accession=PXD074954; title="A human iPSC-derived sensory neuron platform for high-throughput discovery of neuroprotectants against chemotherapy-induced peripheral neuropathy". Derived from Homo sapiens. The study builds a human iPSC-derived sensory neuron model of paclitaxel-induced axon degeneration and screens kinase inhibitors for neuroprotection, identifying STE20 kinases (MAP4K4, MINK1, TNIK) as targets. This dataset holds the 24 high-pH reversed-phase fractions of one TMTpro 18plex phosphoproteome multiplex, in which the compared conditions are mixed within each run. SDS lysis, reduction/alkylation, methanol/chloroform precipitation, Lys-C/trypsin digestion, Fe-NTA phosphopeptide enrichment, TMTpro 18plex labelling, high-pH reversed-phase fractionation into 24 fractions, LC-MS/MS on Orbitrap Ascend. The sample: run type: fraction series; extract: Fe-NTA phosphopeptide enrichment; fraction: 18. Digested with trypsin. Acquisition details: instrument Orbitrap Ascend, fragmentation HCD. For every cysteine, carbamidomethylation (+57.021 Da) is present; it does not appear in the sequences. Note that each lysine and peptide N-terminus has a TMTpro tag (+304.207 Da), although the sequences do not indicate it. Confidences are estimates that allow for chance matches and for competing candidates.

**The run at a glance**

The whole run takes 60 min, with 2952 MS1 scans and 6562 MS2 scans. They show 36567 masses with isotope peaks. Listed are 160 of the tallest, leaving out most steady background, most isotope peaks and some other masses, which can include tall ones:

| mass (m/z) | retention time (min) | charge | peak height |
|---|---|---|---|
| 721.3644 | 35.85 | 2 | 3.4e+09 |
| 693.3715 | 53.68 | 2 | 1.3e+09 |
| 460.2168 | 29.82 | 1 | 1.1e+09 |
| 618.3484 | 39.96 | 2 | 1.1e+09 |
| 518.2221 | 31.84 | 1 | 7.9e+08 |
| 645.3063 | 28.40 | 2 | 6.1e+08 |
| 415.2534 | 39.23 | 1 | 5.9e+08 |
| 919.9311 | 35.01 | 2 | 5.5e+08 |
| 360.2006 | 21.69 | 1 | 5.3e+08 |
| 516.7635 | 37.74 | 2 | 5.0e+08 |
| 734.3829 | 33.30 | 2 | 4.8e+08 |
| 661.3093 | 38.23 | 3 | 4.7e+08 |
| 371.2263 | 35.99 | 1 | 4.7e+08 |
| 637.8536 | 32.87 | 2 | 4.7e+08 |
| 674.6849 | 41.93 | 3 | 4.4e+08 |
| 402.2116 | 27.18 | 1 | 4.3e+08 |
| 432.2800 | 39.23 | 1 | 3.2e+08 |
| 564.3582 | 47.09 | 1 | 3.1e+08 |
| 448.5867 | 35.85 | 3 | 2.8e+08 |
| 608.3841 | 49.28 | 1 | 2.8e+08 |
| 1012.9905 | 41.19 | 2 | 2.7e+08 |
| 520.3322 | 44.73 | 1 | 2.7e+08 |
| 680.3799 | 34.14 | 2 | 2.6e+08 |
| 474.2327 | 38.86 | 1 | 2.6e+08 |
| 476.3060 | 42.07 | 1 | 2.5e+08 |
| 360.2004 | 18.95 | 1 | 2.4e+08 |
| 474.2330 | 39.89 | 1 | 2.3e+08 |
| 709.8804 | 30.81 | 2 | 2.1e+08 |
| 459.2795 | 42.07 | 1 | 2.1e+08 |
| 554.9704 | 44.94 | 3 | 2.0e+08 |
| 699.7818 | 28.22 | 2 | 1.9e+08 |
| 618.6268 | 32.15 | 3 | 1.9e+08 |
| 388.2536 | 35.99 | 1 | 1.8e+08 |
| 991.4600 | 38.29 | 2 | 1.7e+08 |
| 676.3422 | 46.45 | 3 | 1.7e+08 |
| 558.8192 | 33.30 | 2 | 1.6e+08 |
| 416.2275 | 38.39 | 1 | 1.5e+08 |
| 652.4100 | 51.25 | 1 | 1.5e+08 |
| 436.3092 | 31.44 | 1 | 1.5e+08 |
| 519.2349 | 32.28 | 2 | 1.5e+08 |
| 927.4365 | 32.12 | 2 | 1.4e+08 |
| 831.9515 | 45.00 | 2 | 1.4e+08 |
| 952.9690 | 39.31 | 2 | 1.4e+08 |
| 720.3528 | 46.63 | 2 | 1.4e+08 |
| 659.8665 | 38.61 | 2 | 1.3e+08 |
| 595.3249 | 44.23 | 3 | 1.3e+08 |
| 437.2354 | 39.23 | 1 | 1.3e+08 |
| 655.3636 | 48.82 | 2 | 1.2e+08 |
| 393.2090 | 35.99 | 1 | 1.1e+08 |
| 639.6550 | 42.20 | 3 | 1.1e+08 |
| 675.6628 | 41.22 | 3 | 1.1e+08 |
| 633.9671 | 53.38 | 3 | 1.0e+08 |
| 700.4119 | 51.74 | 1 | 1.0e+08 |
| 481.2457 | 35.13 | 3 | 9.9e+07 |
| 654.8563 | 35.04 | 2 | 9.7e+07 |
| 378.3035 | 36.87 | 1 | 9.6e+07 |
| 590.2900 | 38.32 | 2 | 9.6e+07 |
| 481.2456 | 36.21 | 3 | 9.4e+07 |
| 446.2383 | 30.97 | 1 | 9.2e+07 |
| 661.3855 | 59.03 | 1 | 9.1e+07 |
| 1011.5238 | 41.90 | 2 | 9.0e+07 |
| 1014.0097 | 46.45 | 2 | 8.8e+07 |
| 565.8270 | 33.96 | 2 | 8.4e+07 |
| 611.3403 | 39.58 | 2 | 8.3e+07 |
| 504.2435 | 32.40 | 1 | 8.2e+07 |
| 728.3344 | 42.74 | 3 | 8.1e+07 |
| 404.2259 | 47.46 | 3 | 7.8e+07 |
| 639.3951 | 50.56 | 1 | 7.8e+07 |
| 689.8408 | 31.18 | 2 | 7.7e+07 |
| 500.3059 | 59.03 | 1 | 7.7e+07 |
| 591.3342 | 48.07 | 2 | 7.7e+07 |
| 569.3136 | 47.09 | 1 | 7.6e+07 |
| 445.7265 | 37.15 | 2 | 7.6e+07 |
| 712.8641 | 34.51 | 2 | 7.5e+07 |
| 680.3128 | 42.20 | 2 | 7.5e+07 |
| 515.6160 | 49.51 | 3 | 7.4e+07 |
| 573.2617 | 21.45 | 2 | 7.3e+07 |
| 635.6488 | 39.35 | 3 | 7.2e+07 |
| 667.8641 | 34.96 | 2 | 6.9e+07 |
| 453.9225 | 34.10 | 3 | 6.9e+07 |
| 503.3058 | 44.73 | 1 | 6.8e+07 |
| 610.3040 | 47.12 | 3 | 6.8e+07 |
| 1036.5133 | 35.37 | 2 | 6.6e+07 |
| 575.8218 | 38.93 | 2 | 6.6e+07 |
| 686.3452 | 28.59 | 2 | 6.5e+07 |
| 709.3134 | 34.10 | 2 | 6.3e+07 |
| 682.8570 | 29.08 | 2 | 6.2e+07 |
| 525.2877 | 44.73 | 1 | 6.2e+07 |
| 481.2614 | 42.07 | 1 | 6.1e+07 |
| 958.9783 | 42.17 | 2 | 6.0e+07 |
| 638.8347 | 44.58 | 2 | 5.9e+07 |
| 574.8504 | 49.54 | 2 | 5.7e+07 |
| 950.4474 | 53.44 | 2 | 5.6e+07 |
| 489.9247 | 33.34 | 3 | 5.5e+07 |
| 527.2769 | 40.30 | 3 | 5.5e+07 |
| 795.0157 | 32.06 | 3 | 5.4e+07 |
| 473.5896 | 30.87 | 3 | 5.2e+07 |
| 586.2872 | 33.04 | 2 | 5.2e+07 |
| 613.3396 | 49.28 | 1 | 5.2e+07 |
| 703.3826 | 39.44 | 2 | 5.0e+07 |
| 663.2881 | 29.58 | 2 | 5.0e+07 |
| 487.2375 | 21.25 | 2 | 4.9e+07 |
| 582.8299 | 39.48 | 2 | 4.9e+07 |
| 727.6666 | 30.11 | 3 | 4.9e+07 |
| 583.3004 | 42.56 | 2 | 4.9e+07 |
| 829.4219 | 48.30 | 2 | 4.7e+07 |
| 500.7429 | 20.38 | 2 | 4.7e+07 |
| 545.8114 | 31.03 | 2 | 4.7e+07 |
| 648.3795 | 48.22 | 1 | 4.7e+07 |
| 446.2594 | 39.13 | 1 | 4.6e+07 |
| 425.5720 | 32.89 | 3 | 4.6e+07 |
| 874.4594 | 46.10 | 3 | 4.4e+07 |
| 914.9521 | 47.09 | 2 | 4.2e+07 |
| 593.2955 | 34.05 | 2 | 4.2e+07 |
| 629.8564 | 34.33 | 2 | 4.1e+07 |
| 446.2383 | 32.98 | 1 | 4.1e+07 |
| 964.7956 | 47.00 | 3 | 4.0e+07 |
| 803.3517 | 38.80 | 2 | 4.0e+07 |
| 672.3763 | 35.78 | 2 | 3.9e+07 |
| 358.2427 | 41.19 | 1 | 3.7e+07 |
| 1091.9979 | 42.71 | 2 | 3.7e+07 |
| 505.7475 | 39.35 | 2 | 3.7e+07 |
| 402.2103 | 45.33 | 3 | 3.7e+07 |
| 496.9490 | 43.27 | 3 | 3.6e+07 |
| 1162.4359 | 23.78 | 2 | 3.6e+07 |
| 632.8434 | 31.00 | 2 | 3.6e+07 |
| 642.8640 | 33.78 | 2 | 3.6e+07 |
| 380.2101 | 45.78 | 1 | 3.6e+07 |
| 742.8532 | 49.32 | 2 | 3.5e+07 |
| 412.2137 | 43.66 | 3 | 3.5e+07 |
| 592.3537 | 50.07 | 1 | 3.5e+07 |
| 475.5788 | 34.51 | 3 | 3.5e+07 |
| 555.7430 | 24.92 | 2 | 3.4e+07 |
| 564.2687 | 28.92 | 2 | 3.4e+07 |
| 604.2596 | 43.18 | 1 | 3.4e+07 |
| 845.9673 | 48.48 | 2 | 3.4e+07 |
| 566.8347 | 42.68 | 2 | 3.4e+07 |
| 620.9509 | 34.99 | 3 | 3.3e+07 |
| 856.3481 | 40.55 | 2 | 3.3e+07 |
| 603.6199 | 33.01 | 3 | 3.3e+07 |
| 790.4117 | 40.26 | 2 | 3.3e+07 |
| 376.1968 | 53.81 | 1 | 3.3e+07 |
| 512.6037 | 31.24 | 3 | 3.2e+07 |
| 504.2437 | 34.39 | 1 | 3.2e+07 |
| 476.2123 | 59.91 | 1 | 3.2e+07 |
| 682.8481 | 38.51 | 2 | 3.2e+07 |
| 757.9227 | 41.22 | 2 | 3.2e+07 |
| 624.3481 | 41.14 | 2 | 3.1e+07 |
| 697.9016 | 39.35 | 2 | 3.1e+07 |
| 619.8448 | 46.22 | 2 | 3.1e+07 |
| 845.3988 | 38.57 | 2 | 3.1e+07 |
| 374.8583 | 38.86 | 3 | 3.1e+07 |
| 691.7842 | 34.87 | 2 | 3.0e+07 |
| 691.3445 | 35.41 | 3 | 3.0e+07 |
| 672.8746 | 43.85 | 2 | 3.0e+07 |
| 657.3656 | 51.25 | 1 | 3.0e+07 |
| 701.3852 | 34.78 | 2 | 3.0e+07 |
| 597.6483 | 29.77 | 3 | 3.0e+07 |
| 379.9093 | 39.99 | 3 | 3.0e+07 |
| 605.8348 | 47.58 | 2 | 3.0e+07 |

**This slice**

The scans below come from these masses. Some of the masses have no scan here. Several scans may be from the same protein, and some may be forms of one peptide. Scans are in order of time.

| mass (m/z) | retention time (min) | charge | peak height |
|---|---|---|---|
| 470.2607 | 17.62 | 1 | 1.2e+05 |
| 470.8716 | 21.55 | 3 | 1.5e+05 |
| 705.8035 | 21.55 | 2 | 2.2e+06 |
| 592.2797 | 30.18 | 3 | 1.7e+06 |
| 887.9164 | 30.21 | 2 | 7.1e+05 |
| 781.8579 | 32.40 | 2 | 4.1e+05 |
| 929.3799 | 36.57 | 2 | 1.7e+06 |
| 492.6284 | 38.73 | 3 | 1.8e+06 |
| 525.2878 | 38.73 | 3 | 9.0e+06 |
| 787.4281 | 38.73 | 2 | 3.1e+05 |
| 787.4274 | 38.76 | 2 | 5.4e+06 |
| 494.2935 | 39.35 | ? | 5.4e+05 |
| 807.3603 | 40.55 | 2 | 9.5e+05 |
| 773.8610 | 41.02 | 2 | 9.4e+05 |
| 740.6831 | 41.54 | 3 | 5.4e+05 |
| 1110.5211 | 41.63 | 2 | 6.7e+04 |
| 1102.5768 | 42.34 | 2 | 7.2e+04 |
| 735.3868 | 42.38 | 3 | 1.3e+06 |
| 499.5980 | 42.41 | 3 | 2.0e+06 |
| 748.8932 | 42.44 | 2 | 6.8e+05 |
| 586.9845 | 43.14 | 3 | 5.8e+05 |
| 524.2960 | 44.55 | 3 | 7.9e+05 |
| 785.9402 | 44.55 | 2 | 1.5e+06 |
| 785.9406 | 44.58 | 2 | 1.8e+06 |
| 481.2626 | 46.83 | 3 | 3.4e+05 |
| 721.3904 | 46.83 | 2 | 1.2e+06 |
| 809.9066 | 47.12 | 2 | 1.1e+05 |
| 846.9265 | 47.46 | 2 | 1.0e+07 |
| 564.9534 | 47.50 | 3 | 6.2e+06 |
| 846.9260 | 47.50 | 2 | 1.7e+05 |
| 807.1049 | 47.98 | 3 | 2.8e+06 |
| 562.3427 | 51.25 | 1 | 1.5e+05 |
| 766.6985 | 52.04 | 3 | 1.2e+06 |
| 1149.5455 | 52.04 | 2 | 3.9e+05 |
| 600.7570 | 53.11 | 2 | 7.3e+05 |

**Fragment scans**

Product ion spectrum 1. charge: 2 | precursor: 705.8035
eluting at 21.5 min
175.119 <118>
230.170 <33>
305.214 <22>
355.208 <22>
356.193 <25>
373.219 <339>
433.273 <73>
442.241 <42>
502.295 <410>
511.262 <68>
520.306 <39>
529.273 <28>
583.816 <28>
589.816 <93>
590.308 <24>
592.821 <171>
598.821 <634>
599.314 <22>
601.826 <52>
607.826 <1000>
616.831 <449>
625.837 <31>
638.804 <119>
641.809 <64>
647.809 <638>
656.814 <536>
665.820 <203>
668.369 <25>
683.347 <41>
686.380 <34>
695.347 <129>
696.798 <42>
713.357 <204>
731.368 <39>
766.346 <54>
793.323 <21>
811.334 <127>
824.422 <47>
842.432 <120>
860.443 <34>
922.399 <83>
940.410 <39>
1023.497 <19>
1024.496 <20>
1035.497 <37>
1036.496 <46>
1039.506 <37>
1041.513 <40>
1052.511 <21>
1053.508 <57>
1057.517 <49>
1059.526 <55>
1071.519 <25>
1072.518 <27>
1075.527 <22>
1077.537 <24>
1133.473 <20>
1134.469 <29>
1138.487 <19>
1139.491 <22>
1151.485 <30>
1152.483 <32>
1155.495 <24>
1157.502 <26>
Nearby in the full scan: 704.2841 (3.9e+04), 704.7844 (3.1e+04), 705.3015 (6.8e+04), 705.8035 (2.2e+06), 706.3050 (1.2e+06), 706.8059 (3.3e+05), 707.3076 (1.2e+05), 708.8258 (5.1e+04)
Fragment annotation:
y1+ 175.119
y3+ 373.219
y7+ 811.334
b1+ 433.273
y3-H2O+ 355.208
y3-NH3+ 356.193
y4-H3PO4+ 442.241
y5-H3PO4+ 529.273
y7-H3PO4+ 713.357
y7-H2O+ 793.323
b2-H3PO4+ 502.295
b4-H3PO4+ 686.380
b4-H2O+ 766.346
b6-H3PO4+ 940.410
p-H3PO4++ 656.814
p-H2O++ 696.798
whole tag 305.214
Candidate: QS[Phospho]PSSS[Phospho]PTR
Reliability: good, 95%
Alternative assignments: none

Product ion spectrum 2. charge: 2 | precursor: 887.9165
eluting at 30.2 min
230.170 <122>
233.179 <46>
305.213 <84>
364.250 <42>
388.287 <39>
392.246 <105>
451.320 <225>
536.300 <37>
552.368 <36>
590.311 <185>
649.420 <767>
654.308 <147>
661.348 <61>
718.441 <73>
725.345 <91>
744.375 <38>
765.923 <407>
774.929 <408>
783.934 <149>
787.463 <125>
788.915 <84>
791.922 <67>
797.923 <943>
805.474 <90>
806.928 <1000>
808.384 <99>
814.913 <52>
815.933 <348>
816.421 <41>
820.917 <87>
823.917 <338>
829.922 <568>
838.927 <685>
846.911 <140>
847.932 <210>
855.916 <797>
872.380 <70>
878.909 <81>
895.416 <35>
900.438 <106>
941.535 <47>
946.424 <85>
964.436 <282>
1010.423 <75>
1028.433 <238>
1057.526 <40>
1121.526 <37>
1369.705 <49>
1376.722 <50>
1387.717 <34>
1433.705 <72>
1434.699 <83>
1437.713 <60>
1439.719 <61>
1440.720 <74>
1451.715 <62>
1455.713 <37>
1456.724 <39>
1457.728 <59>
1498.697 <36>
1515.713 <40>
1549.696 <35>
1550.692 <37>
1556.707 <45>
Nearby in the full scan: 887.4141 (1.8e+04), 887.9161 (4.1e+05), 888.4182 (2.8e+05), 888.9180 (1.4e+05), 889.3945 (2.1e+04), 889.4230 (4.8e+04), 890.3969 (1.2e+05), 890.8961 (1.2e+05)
Fragment annotation:
y1+ 451.320
y2+ 552.368
y3+ 649.420
y4+ 816.421
y7+ 1121.526
b1+ 392.246
b3+ 654.308
b4+ 725.345
b5+ 872.380
y4-H3PO4+ 718.441
y5-H3PO4+ 805.474
y7-CH4SO+ 1057.526
b3-CH4SO+ 590.311
b4-CH4SO+ 661.348
b5-CH4SO+ 808.384
b6-CH4SO+ 895.416
b7-H3PO4+ 1028.433
a1+ 364.250
p-H3PO4++ 838.927
p-CH4SO++ 855.916
p-H2O++ 878.909
whole tag 305.213
Candidate: SM[Oxidation]DAM[Oxidation]SS[Phospho]PTK
Reliability: firm, 98%
Alternative assignments: none

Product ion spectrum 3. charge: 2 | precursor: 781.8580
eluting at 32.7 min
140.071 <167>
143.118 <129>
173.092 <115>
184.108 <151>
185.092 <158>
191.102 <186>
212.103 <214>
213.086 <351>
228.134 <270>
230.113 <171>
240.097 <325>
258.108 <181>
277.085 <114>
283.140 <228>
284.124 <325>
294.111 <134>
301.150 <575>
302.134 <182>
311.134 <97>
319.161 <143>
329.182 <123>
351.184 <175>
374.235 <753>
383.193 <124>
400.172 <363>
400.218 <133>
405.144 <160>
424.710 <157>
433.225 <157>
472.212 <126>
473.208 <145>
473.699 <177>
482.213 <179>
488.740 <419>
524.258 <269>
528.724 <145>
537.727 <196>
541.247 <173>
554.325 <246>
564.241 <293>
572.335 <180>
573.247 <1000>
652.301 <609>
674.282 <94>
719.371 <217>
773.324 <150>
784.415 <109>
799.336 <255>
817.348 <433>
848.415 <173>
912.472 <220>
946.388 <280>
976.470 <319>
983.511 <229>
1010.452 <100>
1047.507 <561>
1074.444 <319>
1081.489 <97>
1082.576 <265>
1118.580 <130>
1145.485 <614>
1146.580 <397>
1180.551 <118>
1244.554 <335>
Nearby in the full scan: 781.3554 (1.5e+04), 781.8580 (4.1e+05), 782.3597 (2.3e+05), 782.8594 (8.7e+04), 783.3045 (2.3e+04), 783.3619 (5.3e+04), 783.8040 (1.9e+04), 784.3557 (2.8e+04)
Fragment annotation:
y2+ 191.102
y3+ 319.161
b1+ 472.212
b4+ 817.348
b5+ 946.388
b6+ 1074.444
b7+ 1145.485
b8+ 1244.554
y2-H2O+ 173.092
y3-H2O+ 301.150
y3-NH3+ 302.134
y4-H2O+ 400.218
b3-H3PO4+ 572.335
b3-H2O+ 652.301
b4-H3PO4+ 719.371
b4-H2O+ 799.336
b5-H3PO4+ 848.415
b6-H3PO4+ 976.470
b6-CH4SO+ 1010.452
b7-H3PO4+ 1047.507
b7-CH4SO+ 1081.489
b8-H3PO4+ 1146.580
b8-CH4SO+ 1180.551
int VQT 329.182
int M[Oxidation]EQ 405.144
int PTM[Oxidation]EQA 674.282
Candidate: S[Phospho]PTM[Oxidation]EQAVQTA
Reliability: firm, 99%
Alternative assignments: none

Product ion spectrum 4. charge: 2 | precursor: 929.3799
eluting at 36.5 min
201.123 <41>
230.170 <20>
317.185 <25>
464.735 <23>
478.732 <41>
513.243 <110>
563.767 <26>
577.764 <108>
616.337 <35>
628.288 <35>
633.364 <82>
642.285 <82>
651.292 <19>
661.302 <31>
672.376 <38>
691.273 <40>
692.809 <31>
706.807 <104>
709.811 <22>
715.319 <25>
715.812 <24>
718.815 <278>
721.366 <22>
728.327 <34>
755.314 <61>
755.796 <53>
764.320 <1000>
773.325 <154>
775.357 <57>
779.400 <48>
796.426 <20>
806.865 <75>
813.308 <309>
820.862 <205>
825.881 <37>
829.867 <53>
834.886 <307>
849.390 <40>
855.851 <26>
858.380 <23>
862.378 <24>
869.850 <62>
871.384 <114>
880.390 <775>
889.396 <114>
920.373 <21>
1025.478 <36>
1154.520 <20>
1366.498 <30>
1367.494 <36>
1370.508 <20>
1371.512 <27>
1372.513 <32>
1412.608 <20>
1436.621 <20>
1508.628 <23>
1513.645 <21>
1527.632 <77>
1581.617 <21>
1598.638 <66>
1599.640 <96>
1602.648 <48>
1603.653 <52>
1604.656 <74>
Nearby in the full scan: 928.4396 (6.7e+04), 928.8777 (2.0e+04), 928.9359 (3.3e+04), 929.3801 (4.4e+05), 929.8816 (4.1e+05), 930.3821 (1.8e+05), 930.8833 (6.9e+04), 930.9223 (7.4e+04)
Fragment annotation:
b3+ 633.364
b4+ 796.426
b8++ 691.273
b9++ 755.796
b10++ 813.308
b11++ 869.850
b3-NH3+ 616.337
b4-NH3+ 779.400
b6-H3PO4+ 1025.478
b6-H3PO4++ 513.243
b7-H3PO4+ 1154.520
b7-H3PO4++ 577.764
b8-H3PO4++ 642.285
b9-H3PO4+ 1412.608
b9-H3PO4++ 706.807
b10-H3PO4+ 1527.632
b10-H3PO4++ 764.320
b11-H3PO4++ 820.862
p-H3PO4++ 880.390
p-H2O++ 920.373
Candidate: GRDYCS[Phospho]EEEDIT
Reliability: firm, 98%
Alternative assignments: none

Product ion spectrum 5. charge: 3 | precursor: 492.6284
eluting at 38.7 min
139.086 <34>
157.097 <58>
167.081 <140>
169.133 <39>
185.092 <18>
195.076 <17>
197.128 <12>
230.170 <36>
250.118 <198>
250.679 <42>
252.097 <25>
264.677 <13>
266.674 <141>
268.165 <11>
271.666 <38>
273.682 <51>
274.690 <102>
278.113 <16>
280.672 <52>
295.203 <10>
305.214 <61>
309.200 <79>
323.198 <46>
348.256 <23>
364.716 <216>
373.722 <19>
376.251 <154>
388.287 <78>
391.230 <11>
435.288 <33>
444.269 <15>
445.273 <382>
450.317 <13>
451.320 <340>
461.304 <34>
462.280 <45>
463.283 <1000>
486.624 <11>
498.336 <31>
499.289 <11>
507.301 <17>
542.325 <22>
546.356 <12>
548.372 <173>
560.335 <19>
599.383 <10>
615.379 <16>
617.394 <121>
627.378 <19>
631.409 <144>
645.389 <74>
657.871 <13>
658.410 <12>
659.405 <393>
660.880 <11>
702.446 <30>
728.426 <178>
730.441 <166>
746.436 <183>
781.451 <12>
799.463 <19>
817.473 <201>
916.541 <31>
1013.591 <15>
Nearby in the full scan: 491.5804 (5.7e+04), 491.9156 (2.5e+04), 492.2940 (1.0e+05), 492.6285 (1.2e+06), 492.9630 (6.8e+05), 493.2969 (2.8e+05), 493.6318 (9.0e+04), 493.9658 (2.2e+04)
Fragment annotation:
y1+ 451.320
y2+ 548.372
y2++ 274.690
y3+ 617.394
y3++ 309.200
y4+ 746.436
y4++ 373.722
y5+ 817.473
y6+ 916.541
y7+ 1013.591
y7++ 507.301
b1+ 376.251
b2+ 463.283
b3+ 560.335
b4+ 659.405
b5+ 730.441
y3-H2O+ 599.383
y4-H2O+ 728.426
y4-H2O++ 364.716
y5-H2O+ 799.463
b2-H2O+ 445.273
b3-H2O+ 542.325
a1+ 348.256
a2+ 435.288
a4+ 631.409
a5+ 702.446
p-H2O+++ 486.624
int S[Dehydrated]P-CO 139.086
int SP-CO 157.097
int S[Dehydrated]P 167.081
int PV-CO 169.133
int SP 185.092
int PV 197.128
int PVA 268.165
whole tag 305.214
Candidate: ASPVAES[Dehydrated]PK
Reliability: good, 90%
Alternative assignments: none

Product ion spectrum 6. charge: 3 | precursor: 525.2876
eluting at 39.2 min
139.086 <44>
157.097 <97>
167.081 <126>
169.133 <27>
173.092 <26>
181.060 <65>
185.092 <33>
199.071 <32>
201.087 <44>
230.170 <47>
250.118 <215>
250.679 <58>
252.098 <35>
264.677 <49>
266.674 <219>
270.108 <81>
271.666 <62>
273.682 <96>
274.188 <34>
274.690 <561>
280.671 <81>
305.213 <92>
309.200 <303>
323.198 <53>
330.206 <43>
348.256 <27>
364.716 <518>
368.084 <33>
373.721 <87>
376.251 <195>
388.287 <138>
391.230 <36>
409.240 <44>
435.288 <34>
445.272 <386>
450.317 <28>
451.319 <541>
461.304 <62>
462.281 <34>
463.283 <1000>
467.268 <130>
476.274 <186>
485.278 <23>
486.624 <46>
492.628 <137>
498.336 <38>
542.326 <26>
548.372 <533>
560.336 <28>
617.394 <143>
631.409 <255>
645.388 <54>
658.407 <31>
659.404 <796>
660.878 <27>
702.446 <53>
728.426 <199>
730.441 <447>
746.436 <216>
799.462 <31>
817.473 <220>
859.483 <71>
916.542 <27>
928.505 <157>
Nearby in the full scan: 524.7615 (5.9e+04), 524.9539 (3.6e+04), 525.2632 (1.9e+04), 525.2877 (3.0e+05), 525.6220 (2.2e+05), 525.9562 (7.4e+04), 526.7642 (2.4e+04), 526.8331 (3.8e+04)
Against scan 5, this peptide measures about 97.98 Da heavier. The peaks in common include that scan's b1+, b2+, b3+, b4+, b5+, y1+, y2+ and y2++.
Fragment annotation:
y1+ 451.319
y2+ 548.372
y2++ 274.690
b1+ 376.251
b2+ 463.283
b3+ 560.336
b4+ 659.404
b5+ 730.441
b6+ 859.483
y3-H3PO4+ 617.394
y3-H3PO4++ 309.200
y4-H3PO4+ 746.436
y4-H3PO4++ 373.721
y5-H3PO4+ 817.473
y5-H3PO4++ 409.240
y6-H3PO4+ 916.542
b2-H2O+ 445.272
b3-H2O+ 542.326
b7-H3PO4+ 928.505
a1+ 348.256
a2+ 435.288
a4+ 631.409
a5+ 702.446
p-H3PO4+++ 492.628
int SP-CO 157.097
int SP-H2O 167.081
int AE-CO 173.092
int SP 185.092
int AE 201.087
int AES[Phospho] 368.084
whole tag 305.213
Candidate: ASPVAES[Phospho]PK
Reliability: firm, 99%
Alternative assignments: none

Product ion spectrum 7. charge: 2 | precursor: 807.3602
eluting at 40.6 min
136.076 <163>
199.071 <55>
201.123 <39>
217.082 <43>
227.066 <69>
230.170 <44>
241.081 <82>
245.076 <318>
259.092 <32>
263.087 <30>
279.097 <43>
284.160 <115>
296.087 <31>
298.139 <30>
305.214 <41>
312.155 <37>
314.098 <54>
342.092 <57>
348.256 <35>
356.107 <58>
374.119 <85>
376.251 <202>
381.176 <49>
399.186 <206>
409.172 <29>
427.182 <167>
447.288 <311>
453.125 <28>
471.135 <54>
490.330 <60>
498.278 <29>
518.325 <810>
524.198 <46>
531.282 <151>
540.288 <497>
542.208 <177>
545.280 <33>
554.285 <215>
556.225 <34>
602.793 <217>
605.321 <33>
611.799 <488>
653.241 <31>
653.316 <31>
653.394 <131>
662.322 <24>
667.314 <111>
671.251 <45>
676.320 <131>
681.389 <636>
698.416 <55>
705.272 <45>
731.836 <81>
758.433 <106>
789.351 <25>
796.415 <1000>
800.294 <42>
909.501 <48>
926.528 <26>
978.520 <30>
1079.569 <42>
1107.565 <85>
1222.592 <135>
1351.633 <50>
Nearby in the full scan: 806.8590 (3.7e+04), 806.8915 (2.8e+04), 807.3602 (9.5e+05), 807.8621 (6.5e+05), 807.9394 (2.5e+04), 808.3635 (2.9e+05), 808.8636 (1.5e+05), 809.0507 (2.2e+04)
Fragment annotation:
y2+ 263.087
b1+ 376.251
b2+ 447.288
b3+ 518.325
b4+ 681.389
b5+ 796.415
b6+ 909.501
b7+ 978.520
b8+ 1107.565
b9+ 1222.592
b10+ 1351.633
y2-H2O+ 245.076
y3-H2O+ 374.119
y7-H2O+ 800.294
a1+ 348.256
a3+ 490.330
a4+ 653.394
a8+ 1079.569
int S[Dehydrated]E 199.071
int EE-H2O 241.081
int EE 259.092
int YD 279.097
int S[Dehydrated]ED-H2O 296.087
int DIS[Dehydrated] 298.139
int IS[Dehydrated]E 312.155
int S[Dehydrated]ED 314.098
int DIS[Dehydrated]E 427.182
imm Y 136.076
whole tag 305.214
Candidate: AAAYDIS[Dehydrated]EDEED
Reliability: good, 85%
Alternative assignments: none

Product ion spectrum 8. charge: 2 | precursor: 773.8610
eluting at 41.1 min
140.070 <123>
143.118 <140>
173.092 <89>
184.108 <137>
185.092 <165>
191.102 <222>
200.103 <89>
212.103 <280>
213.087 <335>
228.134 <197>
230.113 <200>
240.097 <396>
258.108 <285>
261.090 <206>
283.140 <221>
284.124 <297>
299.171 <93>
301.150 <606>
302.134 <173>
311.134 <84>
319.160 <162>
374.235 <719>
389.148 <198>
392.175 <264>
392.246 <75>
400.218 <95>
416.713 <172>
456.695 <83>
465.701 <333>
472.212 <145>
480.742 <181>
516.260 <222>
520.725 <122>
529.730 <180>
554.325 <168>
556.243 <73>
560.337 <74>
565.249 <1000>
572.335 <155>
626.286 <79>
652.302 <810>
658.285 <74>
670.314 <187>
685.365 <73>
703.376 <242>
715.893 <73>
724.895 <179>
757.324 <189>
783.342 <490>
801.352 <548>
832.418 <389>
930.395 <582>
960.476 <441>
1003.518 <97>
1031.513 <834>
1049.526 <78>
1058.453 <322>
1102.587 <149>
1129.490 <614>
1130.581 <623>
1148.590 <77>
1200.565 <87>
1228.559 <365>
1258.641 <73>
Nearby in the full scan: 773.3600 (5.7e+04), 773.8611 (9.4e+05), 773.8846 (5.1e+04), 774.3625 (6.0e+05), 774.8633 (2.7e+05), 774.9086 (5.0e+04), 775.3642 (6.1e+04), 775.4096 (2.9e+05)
Against scan 3, the neutral mass is about 15.99 Da lighter. Shared peaks include that scan's b1+, y2+ and y3+. Shifted by that mass: that scan's b4+ to 801.352, b5+ to 930.395, b6+ to 1058.453, b7+ to 1129.490, b8+ to 1228.559.
Fragment annotation:
y2+ 191.102
y3+ 319.160
b1+ 472.212
b3+ 670.314
b4+ 801.352
b5+ 930.395
b6+ 1058.453
b7+ 1129.490
b8+ 1228.559
y2-H2O+ 173.092
y3-H2O+ 301.150
y3-NH3+ 302.134
y4-H2O+ 400.218
b3-H3PO4+ 572.335
b3-H2O+ 652.302
b4-H3PO4+ 703.376
b4-H2O+ 783.342
b5-H3PO4+ 832.418
b6-H3PO4+ 960.476
b7-H3PO4+ 1031.513
b8-H3PO4+ 1130.581
b9-H3PO4+ 1258.641
a8+ 1200.565
int QA 200.103
int QT-H2O 212.103
int VQ 228.134
int QT 230.113
int EQ-H2O 240.097
int EQ 258.108
int ME 261.090
int QAV 299.171
int MEQ 389.148
int PTMEQA 658.285
Candidate: S[Phospho]PTMEQAVQTA
Reliability: firm, 99%
Alternative assignments: none

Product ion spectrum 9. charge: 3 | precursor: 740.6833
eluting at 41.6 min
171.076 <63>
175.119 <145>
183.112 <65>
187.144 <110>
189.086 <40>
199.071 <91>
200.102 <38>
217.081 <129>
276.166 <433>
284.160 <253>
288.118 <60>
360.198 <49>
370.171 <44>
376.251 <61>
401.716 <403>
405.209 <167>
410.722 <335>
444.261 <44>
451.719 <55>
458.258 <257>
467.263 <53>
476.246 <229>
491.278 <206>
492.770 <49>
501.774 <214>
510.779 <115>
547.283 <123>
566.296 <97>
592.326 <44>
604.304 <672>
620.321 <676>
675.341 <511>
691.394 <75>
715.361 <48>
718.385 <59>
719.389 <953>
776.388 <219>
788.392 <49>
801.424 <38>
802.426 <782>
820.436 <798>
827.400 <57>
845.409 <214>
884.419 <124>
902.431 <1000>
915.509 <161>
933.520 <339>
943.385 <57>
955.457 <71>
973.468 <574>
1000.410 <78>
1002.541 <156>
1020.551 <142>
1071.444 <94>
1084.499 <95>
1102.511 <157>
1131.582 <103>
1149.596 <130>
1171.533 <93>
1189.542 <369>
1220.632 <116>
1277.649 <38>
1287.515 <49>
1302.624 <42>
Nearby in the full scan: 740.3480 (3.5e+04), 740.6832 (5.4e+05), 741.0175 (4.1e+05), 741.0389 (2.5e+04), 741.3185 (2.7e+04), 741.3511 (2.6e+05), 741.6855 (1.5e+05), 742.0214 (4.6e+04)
Fragment annotation:
y1+ 175.119
y2+ 276.166
y3+ 405.209
y4+ 476.246
y5+ 547.283
y6+ 604.304
y7+ 675.341
y8+ 776.388
y9+ 943.385
y10+ 1000.410
y11+ 1071.444
y13+ 1287.515
b1+ 376.251
b2+ 491.278
b3+ 620.321
b4+ 719.389
b5+ 820.436
b6+ 933.520
b7+ 1020.551
b8+ 1149.596
b9+ 1220.632
b10+ 1277.649
y9-H3PO4+ 845.409
y10-H3PO4+ 902.431
y10-H3PO4++ 451.719
y11-H3PO4+ 973.468
y12-H3PO4+ 1102.511
y13-H3PO4+ 1189.542
y14-H3PO4+ 1302.624
b5-H2O+ 802.426
b6-H2O+ 915.509
b7-H2O+ 1002.541
b8-H2O+ 1131.582
a3+ 592.326
a4+ 691.394
int SE-CO 189.086
int SE-H2O 199.071
int AGA 200.102
int SE 217.081
int SEA 288.118
Candidate: ADEVTLSEAGS[Phospho]TAGAAETR
Reliability: firm, 98%
Alternative assignments: none

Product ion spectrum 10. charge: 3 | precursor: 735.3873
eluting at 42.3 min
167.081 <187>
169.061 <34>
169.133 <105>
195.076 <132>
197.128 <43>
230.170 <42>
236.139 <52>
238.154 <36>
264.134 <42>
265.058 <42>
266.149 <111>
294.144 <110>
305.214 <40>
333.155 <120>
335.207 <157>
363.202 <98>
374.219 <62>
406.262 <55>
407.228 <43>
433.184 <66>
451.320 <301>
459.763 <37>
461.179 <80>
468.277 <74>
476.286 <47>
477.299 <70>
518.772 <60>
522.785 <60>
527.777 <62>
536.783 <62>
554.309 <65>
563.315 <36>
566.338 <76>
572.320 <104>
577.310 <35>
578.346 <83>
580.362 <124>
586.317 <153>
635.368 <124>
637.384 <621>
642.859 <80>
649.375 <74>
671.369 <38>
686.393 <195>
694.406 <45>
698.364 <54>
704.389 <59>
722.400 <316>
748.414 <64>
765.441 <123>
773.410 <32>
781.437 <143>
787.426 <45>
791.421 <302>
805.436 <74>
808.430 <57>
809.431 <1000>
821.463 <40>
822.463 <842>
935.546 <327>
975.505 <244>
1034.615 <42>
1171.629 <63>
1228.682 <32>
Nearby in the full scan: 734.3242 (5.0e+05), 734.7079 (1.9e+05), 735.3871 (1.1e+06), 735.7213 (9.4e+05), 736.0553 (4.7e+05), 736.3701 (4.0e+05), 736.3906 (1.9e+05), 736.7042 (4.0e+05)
Fragment annotation:
y1+ 451.320
y2+ 580.362
y3+ 637.384
y4+ 765.441
y5+ 822.463
y6+ 935.546
y6++ 468.277
y7+ 1034.615
y8++ 566.338
y10++ 698.364
b1+ 406.262
b2+ 477.299
b3+ 578.346
b4+ 635.368
b5+ 722.400
b6+ 809.431
y4-NH3+ 748.414
y4-H2O++ 374.219
y5-NH3+ 805.436
y6-NH3++ 459.763
y10-H3PO4++ 649.375
b5-H2O+ 704.389
b6-H2O+ 791.421
b8-H3PO4+ 975.505
b10-H3PO4+ 1171.629
a5+ 694.406
a6+ 781.437
int PV-CO 169.133
int PV 197.128
int PS[Phospho] 265.058
int PS[Phospho]PV 461.179
whole tag 305.214
Candidate: TATGSSPS[Phospho]PVLGQGEK
Reliability: firm, 99%
Alternative assignments: none

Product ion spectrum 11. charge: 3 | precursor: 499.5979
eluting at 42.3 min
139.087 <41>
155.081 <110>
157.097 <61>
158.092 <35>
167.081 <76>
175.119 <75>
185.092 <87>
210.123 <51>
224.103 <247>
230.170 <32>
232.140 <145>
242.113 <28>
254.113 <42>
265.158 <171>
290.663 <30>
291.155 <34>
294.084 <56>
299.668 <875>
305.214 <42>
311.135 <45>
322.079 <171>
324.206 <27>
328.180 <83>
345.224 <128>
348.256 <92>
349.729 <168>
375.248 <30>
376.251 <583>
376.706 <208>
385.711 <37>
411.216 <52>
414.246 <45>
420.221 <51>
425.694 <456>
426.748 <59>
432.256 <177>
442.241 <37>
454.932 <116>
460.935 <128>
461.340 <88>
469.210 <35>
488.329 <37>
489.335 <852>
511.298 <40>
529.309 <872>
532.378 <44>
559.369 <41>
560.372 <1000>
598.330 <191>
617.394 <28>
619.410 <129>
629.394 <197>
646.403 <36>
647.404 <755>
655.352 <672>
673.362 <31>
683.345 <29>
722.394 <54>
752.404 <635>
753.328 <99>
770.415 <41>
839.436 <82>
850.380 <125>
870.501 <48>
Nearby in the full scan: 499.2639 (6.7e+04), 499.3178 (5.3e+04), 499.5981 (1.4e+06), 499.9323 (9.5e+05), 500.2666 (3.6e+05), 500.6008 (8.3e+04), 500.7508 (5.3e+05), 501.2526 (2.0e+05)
Fragment annotation:
y1+ 175.119
y2+ 232.140
y3+ 345.224
y4+ 432.256
y5+ 529.309
y5++ 265.158
y7+ 753.328
y8+ 850.380
y8++ 425.694
y9++ 469.210
b1+ 376.251
b2+ 489.335
b3+ 560.372
b4+ 647.404
y1-NH3+ 158.092
y4-H2O+ 414.246
y5-H2O+ 511.298
y6-H3PO4+ 598.330
y6-H3PO4++ 299.668
y7-H3PO4+ 655.352
y7-H3PO4++ 328.180
y8-H3PO4+ 752.404
y8-H3PO4++ 376.706
y9-H3PO4+ 839.436
y9-H3PO4++ 420.221
b4-H2O+ 629.394
b7-H3PO4+ 870.501
a1+ 348.256
a2+ 461.340
a3+ 532.378
a4+ 619.410
int PG 155.081
int SP-CO 157.097
int SP-H2O 167.081
int SP 185.092
int SPG-H2O 224.103
int SPG 242.113
int PGS[Phospho] 322.079
whole tag 305.214
Candidate: AIASPGS[Phospho]PSLGR
Reliability: firm, 99%
Alternative assignments: none

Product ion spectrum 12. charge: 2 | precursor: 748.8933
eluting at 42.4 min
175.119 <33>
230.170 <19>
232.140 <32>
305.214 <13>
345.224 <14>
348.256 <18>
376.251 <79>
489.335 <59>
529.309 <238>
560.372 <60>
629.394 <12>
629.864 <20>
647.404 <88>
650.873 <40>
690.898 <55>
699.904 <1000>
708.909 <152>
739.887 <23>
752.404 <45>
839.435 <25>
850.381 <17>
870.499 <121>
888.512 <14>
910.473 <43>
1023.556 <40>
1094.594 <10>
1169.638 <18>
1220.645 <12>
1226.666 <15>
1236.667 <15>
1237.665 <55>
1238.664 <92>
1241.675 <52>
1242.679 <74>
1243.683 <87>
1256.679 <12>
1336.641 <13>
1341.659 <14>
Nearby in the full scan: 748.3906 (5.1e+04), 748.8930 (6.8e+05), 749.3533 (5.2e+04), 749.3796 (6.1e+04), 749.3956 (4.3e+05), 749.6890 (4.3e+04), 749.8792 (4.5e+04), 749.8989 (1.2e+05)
Same neutral mass as scan 11, at another charge and at about the same time. Shared peaks include scan 11's b2+, b3+, b4+, y1+, y2+, y3+, y5+ and y8+.
Fragment annotation:
y1+ 175.119
y2+ 232.140
y3+ 345.224
y5+ 529.309
y8+ 850.381
b1+ 376.251
b2+ 489.335
b3+ 560.372
b4+ 647.404
y8-H3PO4+ 752.404
y9-H3PO4+ 839.435
y10-H3PO4+ 910.473
y11-H3PO4+ 1023.556
b4-H2O+ 629.394
b7-H3PO4+ 870.499
a1+ 348.256
p-H3PO4++ 699.904
p-H2O++ 739.887
whole tag 305.214
Candidate: AIASPGS[Phospho]PSLGR
Reliability: good, 95%
Alternative assignments: none

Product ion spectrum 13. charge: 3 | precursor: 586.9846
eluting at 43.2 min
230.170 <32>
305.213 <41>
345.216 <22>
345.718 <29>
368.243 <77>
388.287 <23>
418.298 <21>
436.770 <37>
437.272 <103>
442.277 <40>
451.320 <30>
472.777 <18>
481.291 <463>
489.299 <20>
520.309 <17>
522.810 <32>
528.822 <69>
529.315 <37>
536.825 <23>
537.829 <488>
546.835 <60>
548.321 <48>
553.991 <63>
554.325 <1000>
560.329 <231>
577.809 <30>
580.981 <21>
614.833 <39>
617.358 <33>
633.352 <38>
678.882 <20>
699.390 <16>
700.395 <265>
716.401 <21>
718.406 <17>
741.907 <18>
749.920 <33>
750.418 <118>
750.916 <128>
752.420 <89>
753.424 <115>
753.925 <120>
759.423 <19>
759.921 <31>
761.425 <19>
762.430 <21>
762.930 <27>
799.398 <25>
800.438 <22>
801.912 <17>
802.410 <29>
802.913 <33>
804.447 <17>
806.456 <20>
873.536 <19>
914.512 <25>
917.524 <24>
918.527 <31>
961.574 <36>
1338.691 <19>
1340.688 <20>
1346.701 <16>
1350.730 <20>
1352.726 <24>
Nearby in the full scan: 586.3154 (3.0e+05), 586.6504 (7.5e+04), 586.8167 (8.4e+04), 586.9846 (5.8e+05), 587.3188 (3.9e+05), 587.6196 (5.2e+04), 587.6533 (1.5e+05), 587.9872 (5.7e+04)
Fragment annotation:
y1+ 451.320
y4++ 368.243
y6+ 961.574
y6++ 481.291
b2+ 489.299
b3+ 617.358
y6-NH3++ 472.777
y7-H3PO4++ 522.810
b4-H3PO4+ 700.395
p-H3PO4+++ 554.325
p-H2O+++ 580.981
whole tag 305.213
Candidate: PSQT[Phospho]PEAGRK
Reliability: firm, 98%
Alternative assignments: none

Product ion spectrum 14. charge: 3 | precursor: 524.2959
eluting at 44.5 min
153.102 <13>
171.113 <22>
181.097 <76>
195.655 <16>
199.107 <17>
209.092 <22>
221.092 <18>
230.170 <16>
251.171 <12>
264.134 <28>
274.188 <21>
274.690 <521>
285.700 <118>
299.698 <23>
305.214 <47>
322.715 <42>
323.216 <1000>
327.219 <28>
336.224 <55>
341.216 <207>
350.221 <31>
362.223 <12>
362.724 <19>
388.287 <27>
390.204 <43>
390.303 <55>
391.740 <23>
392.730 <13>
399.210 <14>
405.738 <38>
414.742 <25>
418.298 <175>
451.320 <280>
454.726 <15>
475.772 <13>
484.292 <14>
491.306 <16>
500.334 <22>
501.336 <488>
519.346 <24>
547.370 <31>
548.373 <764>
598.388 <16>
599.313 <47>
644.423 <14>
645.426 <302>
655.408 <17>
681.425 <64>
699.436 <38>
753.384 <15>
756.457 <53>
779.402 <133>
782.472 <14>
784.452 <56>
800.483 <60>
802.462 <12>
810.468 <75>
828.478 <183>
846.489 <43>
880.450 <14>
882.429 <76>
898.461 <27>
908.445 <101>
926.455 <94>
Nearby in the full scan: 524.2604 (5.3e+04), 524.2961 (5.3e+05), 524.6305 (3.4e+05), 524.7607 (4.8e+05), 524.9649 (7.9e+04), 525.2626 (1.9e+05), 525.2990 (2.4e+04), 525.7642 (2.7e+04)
Fragment annotation:
y1+ 451.320
y2+ 548.373
y2++ 274.690
y3+ 645.426
y3++ 323.216
b1+ 418.298
b2+ 599.313
b5+ 926.455
y4-H2O+ 756.457
b2-H3PO4+ 501.336
b3-H3PO4+ 598.388
b4-H3PO4+ 699.436
b4-H2O+ 779.402
b5-H3PO4+ 828.478
b5-H2O+ 908.445
a1+ 390.303
a5+ 898.461
int PT-CO 171.113
int PT-H2O 181.097
int PT 199.107
whole tag 305.214
Candidate: IT[Phospho]PTEPPK
Reliability: firm, 99%
Alternative assignments: none

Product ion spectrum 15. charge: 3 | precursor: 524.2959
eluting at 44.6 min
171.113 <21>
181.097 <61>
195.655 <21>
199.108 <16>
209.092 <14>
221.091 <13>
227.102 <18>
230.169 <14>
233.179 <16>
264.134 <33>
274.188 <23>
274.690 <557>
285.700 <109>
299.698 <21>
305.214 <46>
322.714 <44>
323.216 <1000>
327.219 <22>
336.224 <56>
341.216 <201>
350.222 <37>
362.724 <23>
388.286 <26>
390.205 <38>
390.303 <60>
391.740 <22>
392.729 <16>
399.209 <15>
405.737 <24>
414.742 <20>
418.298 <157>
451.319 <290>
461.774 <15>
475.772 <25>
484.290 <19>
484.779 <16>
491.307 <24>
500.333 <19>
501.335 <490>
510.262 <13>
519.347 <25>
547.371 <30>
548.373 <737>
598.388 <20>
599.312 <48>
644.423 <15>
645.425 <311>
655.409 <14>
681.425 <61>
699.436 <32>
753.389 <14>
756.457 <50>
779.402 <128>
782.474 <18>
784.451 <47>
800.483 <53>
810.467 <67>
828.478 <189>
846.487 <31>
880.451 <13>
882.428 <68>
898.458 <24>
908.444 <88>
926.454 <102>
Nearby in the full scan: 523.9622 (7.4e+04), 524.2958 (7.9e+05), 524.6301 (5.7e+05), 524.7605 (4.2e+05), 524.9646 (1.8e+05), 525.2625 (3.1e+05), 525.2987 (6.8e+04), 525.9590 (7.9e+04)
Same precursor as scan 14 and at about the same time. Shared peaks include that scan's b1+, b2+, b5+, y1+, y2+, y2++, y3+ and y3++.
Fragment annotation:
y1+ 451.319
y2+ 548.373
y2++ 274.690
y3+ 645.425
y3++ 323.216
b1+ 418.298
b2+ 599.312
b5+ 926.454
y4-H2O+ 756.457
b2-H3PO4+ 501.335
b3-H3PO4+ 598.388
b4-H3PO4+ 699.436
b4-H2O+ 779.402
b5-H3PO4+ 828.478
b5-H2O+ 908.444
a1+ 390.303
a5+ 898.458
int PT-CO 171.113
int PT-H2O 181.097
int PT 199.108
int EP-H2O 209.092
int EP 227.102
whole tag 305.214
Candidate: IT[Phospho]PTEPPK
Reliability: firm, 99%
Alternative assignments: none

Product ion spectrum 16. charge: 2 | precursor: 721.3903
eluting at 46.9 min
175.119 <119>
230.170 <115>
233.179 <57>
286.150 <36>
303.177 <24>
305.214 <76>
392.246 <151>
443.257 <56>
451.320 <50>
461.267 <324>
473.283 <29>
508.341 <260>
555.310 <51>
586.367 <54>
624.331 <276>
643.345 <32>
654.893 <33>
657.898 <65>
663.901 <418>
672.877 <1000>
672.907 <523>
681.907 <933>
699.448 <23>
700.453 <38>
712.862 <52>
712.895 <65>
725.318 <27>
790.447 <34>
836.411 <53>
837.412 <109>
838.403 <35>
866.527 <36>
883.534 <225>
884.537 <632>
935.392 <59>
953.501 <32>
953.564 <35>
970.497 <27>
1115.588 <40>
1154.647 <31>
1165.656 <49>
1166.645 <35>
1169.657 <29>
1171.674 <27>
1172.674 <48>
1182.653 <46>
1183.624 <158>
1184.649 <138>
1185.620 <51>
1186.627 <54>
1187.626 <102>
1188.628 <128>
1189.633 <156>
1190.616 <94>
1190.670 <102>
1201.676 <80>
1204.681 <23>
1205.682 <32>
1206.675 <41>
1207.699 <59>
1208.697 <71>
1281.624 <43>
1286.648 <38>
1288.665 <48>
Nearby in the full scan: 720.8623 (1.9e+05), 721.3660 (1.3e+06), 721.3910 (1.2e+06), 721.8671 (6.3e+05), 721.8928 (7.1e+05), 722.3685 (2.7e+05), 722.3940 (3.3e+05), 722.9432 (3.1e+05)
Fragment annotation:
y1+ 175.119
y2+ 303.177
y4+ 473.283
y5+ 586.367
y6+ 699.448
y8+ 883.534
b1+ 392.246
y2-NH3+ 286.150
b2-H3PO4+ 461.267
b4-H2O+ 725.318
b5-H2O+ 838.403
whole tag 305.214
Candidate: SS[Phospho]PSILAVQR
Reliability: good, 90%
Alternative assignments: none

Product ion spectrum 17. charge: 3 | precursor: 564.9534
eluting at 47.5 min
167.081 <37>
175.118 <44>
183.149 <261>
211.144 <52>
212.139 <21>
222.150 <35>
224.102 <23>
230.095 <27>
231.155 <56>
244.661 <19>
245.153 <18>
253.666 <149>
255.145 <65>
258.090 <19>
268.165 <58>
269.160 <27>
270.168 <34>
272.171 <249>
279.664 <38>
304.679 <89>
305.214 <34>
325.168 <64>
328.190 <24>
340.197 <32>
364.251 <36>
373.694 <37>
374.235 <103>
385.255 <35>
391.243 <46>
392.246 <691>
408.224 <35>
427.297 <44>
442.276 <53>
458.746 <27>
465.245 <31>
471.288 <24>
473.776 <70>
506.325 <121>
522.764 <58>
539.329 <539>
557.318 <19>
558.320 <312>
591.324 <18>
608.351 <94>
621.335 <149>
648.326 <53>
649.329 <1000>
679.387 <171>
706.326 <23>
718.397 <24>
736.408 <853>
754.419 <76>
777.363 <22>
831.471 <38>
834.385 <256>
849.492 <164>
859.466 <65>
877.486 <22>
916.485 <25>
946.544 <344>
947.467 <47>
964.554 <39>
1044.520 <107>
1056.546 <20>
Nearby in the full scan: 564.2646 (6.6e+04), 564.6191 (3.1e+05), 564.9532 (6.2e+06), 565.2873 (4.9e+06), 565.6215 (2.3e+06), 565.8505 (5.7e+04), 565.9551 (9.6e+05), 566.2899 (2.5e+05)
Fragment annotation:
y1+ 175.118
y2+ 272.171
y3+ 385.255
y4+ 442.276
y5+ 539.329
y5++ 270.168
y6+ 706.326
y7+ 777.363
y8+ 834.385
y9+ 947.467
y10+ 1044.520
y10++ 522.764
b1+ 392.246
b3+ 649.329
b5+ 859.466
b6+ 916.485
y2-NH3+ 255.145
y6-H3PO4+ 608.351
y6-H3PO4++ 304.679
y7-H3PO4+ 679.387
y7-H3PO4++ 340.197
y8-H3PO4+ 736.408
y9-H3PO4+ 849.492
y10-H3PO4+ 946.544
y10-H3PO4++ 473.776
b2-H2O+ 471.288
b8-H3PO4+ 1056.546
a1+ 364.251
a3+ 621.335
a5+ 831.471
int PL-CO 183.149
int PL 211.144
int PC-CO 230.095
int PC 258.090
int PLG 268.165
whole tag 305.214
Candidate: SPCPLGAS[Phospho]PGLPR
Reliability: firm, 99%
Alternative assignments: none

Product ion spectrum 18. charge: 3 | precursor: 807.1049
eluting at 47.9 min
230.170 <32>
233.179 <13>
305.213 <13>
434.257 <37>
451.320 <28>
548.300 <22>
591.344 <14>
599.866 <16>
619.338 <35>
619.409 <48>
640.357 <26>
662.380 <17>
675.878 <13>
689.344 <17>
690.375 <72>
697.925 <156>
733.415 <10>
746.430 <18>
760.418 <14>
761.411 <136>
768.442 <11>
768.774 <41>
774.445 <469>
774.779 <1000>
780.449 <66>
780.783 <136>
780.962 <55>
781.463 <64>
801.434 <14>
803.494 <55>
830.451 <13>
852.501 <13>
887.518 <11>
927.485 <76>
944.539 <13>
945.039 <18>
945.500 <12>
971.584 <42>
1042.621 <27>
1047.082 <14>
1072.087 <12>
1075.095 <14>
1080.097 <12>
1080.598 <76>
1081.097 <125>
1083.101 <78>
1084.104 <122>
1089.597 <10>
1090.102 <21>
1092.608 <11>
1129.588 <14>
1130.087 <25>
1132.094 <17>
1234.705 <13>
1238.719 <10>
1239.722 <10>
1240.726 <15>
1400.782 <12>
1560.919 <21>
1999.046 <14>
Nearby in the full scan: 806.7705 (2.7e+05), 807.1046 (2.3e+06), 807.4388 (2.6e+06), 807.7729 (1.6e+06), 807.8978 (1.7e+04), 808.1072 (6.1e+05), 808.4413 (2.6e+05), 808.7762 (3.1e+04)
Fragment annotation:
y1+ 451.320
y3+ 619.409
y5+ 803.494
y7+ 971.584
y8+ 1042.621
y9++ 599.866
y11++ 697.925
b1+ 434.257
b2+ 548.300
b3+ 619.338
b4+ 690.375
b5+ 761.411
b10++ 689.344
y13-H3PO4+ 1560.919
y13-H3PO4++ 780.962
y16-H3PO4++ 887.518
y17-H3PO4++ 944.539
b7-H3PO4+ 927.485
b10-H3PO4++ 640.357
b11-H3PO4++ 675.878
a3+ 591.344
a4+ 662.380
a5+ 733.415
p-H3PO4+++ 774.445
p-NH3+++ 801.434
whole tag 305.213
p-H3PO4+++ iso1 774.779
y13-H3PO4++ iso1 781.463
y17-H3PO4++ iso1 945.039
Candidate: ENAAAPS[Phospho]PVRAPAPSPAK
Reliability: firm, 99%
Alternative assignments: none

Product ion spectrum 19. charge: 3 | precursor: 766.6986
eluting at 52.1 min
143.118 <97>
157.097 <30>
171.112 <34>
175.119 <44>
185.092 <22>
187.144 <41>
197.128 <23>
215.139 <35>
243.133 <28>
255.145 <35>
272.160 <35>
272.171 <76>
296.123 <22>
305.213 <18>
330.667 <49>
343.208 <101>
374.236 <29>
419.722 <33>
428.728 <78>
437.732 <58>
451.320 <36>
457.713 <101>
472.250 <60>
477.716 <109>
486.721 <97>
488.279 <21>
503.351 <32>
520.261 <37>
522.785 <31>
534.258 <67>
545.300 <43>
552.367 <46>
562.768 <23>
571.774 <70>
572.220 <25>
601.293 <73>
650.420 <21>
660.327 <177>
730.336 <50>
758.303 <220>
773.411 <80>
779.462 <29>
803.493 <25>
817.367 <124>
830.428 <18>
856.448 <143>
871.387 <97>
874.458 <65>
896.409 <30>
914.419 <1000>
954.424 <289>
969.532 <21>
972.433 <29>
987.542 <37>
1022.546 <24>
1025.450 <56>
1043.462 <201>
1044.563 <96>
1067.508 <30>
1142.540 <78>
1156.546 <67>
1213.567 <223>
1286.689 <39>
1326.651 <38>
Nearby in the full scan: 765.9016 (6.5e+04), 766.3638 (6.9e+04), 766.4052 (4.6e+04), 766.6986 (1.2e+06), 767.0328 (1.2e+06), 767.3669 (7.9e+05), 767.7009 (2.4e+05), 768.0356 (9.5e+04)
Fragment annotation:
y1+ 175.119
y2+ 272.171
y3+ 343.208
y4+ 472.250
y5+ 601.293
y6+ 730.336
y7+ 817.367
y8+ 914.419
y8++ 457.713
y9+ 1043.462
y10+ 1156.546
y11+ 1213.567
y12+ 1326.651
b5+ 758.303
b6+ 871.387
b7+ 972.433
b9+ 1142.540
y2-NH3+ 255.145
y8-H2O+ 896.409
y9-H2O+ 1025.450
b3-H3PO4+ 488.279
b4-H3PO4+ 545.300
b5-H3PO4+ 660.327
b6-H3PO4+ 773.411
b7-H3PO4+ 874.458
b7-H2O+ 954.424
b8-H3PO4+ 987.542
b8-H2O+ 1067.508
b9-H3PO4+ 1044.563
b11-H3PO4+ 1286.689
int LG-CO 143.118
int PS-CO 157.097
int LG 171.112
int PS 185.092
int LT-CO 187.144
int LT-H2O 197.128
int LT 215.139
int LE 243.133
int TLG 272.160
int PSEEE 572.220
whole tag 305.213
Candidate: S[Phospho]GGGDLTLGLEPSEEEAPR
Reliability: firm, 99%
Alternative assignments: none

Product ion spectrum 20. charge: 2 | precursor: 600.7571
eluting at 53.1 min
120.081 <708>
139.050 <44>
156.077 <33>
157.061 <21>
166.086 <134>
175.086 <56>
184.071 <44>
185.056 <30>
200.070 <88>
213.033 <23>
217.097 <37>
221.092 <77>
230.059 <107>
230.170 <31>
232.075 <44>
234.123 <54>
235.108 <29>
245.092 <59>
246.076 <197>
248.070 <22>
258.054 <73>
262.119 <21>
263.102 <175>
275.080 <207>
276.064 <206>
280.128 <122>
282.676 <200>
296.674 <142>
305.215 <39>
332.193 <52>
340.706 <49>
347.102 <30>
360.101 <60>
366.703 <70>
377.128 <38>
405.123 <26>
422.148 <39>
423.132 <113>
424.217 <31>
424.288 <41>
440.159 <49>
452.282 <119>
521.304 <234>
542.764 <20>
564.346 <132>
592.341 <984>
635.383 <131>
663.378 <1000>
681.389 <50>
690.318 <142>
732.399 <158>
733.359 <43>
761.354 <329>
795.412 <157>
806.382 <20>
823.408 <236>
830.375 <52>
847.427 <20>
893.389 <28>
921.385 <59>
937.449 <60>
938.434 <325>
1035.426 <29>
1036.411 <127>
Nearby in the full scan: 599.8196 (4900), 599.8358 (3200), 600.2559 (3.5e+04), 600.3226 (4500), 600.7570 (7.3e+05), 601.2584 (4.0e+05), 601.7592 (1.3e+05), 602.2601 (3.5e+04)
Fragment annotation:
y1+ 166.086
y2+ 280.128
y3+ 440.159
b1+ 452.282
b3+ 690.318
b4+ 761.354
b5+ 921.385
b6+ 1035.426
y2-H2O+ 262.119
y2-NH3+ 263.102
y3-H2O+ 422.148
y3-NH3+ 423.132
b2-H3PO4+ 521.304
b3-H3PO4+ 592.341
b4-H3PO4+ 663.378
b5-H3PO4+ 823.408
b6-H3PO4+ 937.449
a1+ 424.288
a4+ 733.359
a5+ 893.389
int AC 232.075
int CN 275.080
imm F 120.081
whole tag 305.215
Candidate: FS[Phospho]AACNF
Reliability: firm, 99%
Alternative assignments: none

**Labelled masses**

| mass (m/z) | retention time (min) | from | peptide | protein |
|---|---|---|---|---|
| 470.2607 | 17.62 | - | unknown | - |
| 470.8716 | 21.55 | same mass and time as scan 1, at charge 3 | QS[Phospho]PSSS[Phospho]PTR | PCYT1A |
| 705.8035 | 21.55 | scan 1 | QS[Phospho]PSSS[Phospho]PTR | PCYT1A |
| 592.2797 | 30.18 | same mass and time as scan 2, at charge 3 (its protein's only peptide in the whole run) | SM[Oxidation]DAM[Oxidation]SS[Phospho]PTK | MACF1 (rests on one peptide) |
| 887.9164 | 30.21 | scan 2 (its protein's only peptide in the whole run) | SM[Oxidation]DAM[Oxidation]SS[Phospho]PTK | MACF1 (rests on one peptide) |
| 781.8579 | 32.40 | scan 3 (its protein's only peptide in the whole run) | S[Phospho]PTM[Oxidation]EQAVQTA | LSM14A (rests on one peptide) |
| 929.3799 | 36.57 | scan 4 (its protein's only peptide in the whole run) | GRDYCS[Phospho]EEEDIT | C1orf21 (rests on one peptide) |
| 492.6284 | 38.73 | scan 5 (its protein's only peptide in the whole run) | ASPVAES[Dehydrated]PK | PHC1 (rests on one peptide) |
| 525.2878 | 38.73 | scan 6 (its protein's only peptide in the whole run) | ASPVAES[Phospho]PK | PHC1 (rests on one peptide) |
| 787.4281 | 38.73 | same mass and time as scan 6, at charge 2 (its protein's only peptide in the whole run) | ASPVAES[Phospho]PK | PHC1 (rests on one peptide) |
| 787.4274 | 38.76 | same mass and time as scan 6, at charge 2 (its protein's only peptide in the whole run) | ASPVAES[Phospho]PK | PHC1 (rests on one peptide) |
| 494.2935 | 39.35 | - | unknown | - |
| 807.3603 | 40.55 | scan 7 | AAAYDIS[Dehydrated]EDEED | PCYT1A |
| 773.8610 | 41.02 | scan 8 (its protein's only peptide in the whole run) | S[Phospho]PTMEQAVQTA | LSM14A (rests on one peptide) |
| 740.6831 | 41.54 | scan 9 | ADEVTLSEAGS[Phospho]TAGAAETR | PALM |
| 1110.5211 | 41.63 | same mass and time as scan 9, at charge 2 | ADEVTLSEAGS[Phospho]TAGAAETR | PALM |
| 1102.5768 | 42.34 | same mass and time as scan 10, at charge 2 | TATGSSPS[Phospho]PVLGQGEK | ITSN1 |
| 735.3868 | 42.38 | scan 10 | TATGSSPS[Phospho]PVLGQGEK | ITSN1 |
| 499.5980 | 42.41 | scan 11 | AIASPGS[Phospho]PSLGR | TNS1 |
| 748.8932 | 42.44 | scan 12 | AIASPGS[Phospho]PSLGR | TNS1 |
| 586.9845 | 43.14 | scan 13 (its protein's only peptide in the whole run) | PSQT[Phospho]PEAGRK | CRACD (rests on one peptide) |
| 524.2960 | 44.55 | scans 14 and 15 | IT[Phospho]PTEPPK | ITSN1 |
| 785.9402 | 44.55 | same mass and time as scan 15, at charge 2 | IT[Phospho]PTEPPK | ITSN1 |
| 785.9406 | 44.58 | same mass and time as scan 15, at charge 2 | IT[Phospho]PTEPPK | ITSN1 |
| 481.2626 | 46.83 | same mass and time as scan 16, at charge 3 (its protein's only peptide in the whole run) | SS[Phospho]PSILAVQR | CHD1 (rests on one peptide) |
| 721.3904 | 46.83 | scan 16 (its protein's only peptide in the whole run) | SS[Phospho]PSILAVQR | CHD1 (rests on one peptide) |
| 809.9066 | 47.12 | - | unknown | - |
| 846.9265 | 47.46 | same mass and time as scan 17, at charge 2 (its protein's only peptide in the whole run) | SPCPLGAS[Phospho]PGLPR | IGDCC4 (rests on one peptide) |
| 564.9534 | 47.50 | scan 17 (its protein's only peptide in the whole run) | SPCPLGAS[Phospho]PGLPR | IGDCC4 (rests on one peptide) |
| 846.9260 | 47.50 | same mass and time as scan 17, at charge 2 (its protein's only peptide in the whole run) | SPCPLGAS[Phospho]PGLPR | IGDCC4 (rests on one peptide) |
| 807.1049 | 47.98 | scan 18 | ENAAAPS[Phospho]PVRAPAPSPAK | PALM |
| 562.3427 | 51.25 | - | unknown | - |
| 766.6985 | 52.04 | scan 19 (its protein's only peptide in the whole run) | S[Phospho]GGGDLTLGLEPSEEEAPR | ERBB2 (rests on one peptide) |
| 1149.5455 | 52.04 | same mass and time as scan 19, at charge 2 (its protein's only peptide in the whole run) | S[Phospho]GGGDLTLGLEPSEEEAPR | ERBB2 (rests on one peptide) |
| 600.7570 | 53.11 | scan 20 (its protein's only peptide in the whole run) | FS[Phospho]AACNF | EEPD1 (rests on one peptide) |

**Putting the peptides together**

- Scans 1 and 7: 2 peptides of Choline-phosphate cytidylyltransferase A (PCYT1A, P49585). These scans cover residues 318-326 and 356-367 of its 367 residues.
- Scans 9 and 18: 2 peptides of Paralemmin-1 (PALM, O75781). These scans cover residues 110-127 and 239-257 of its 387 residues.
- Scans 10, 14 and 15: 2 peptides of Intersectin-1 (ITSN1, Q15811). These scans cover residues 897-912 and 1143-1150 of its 1721 residues.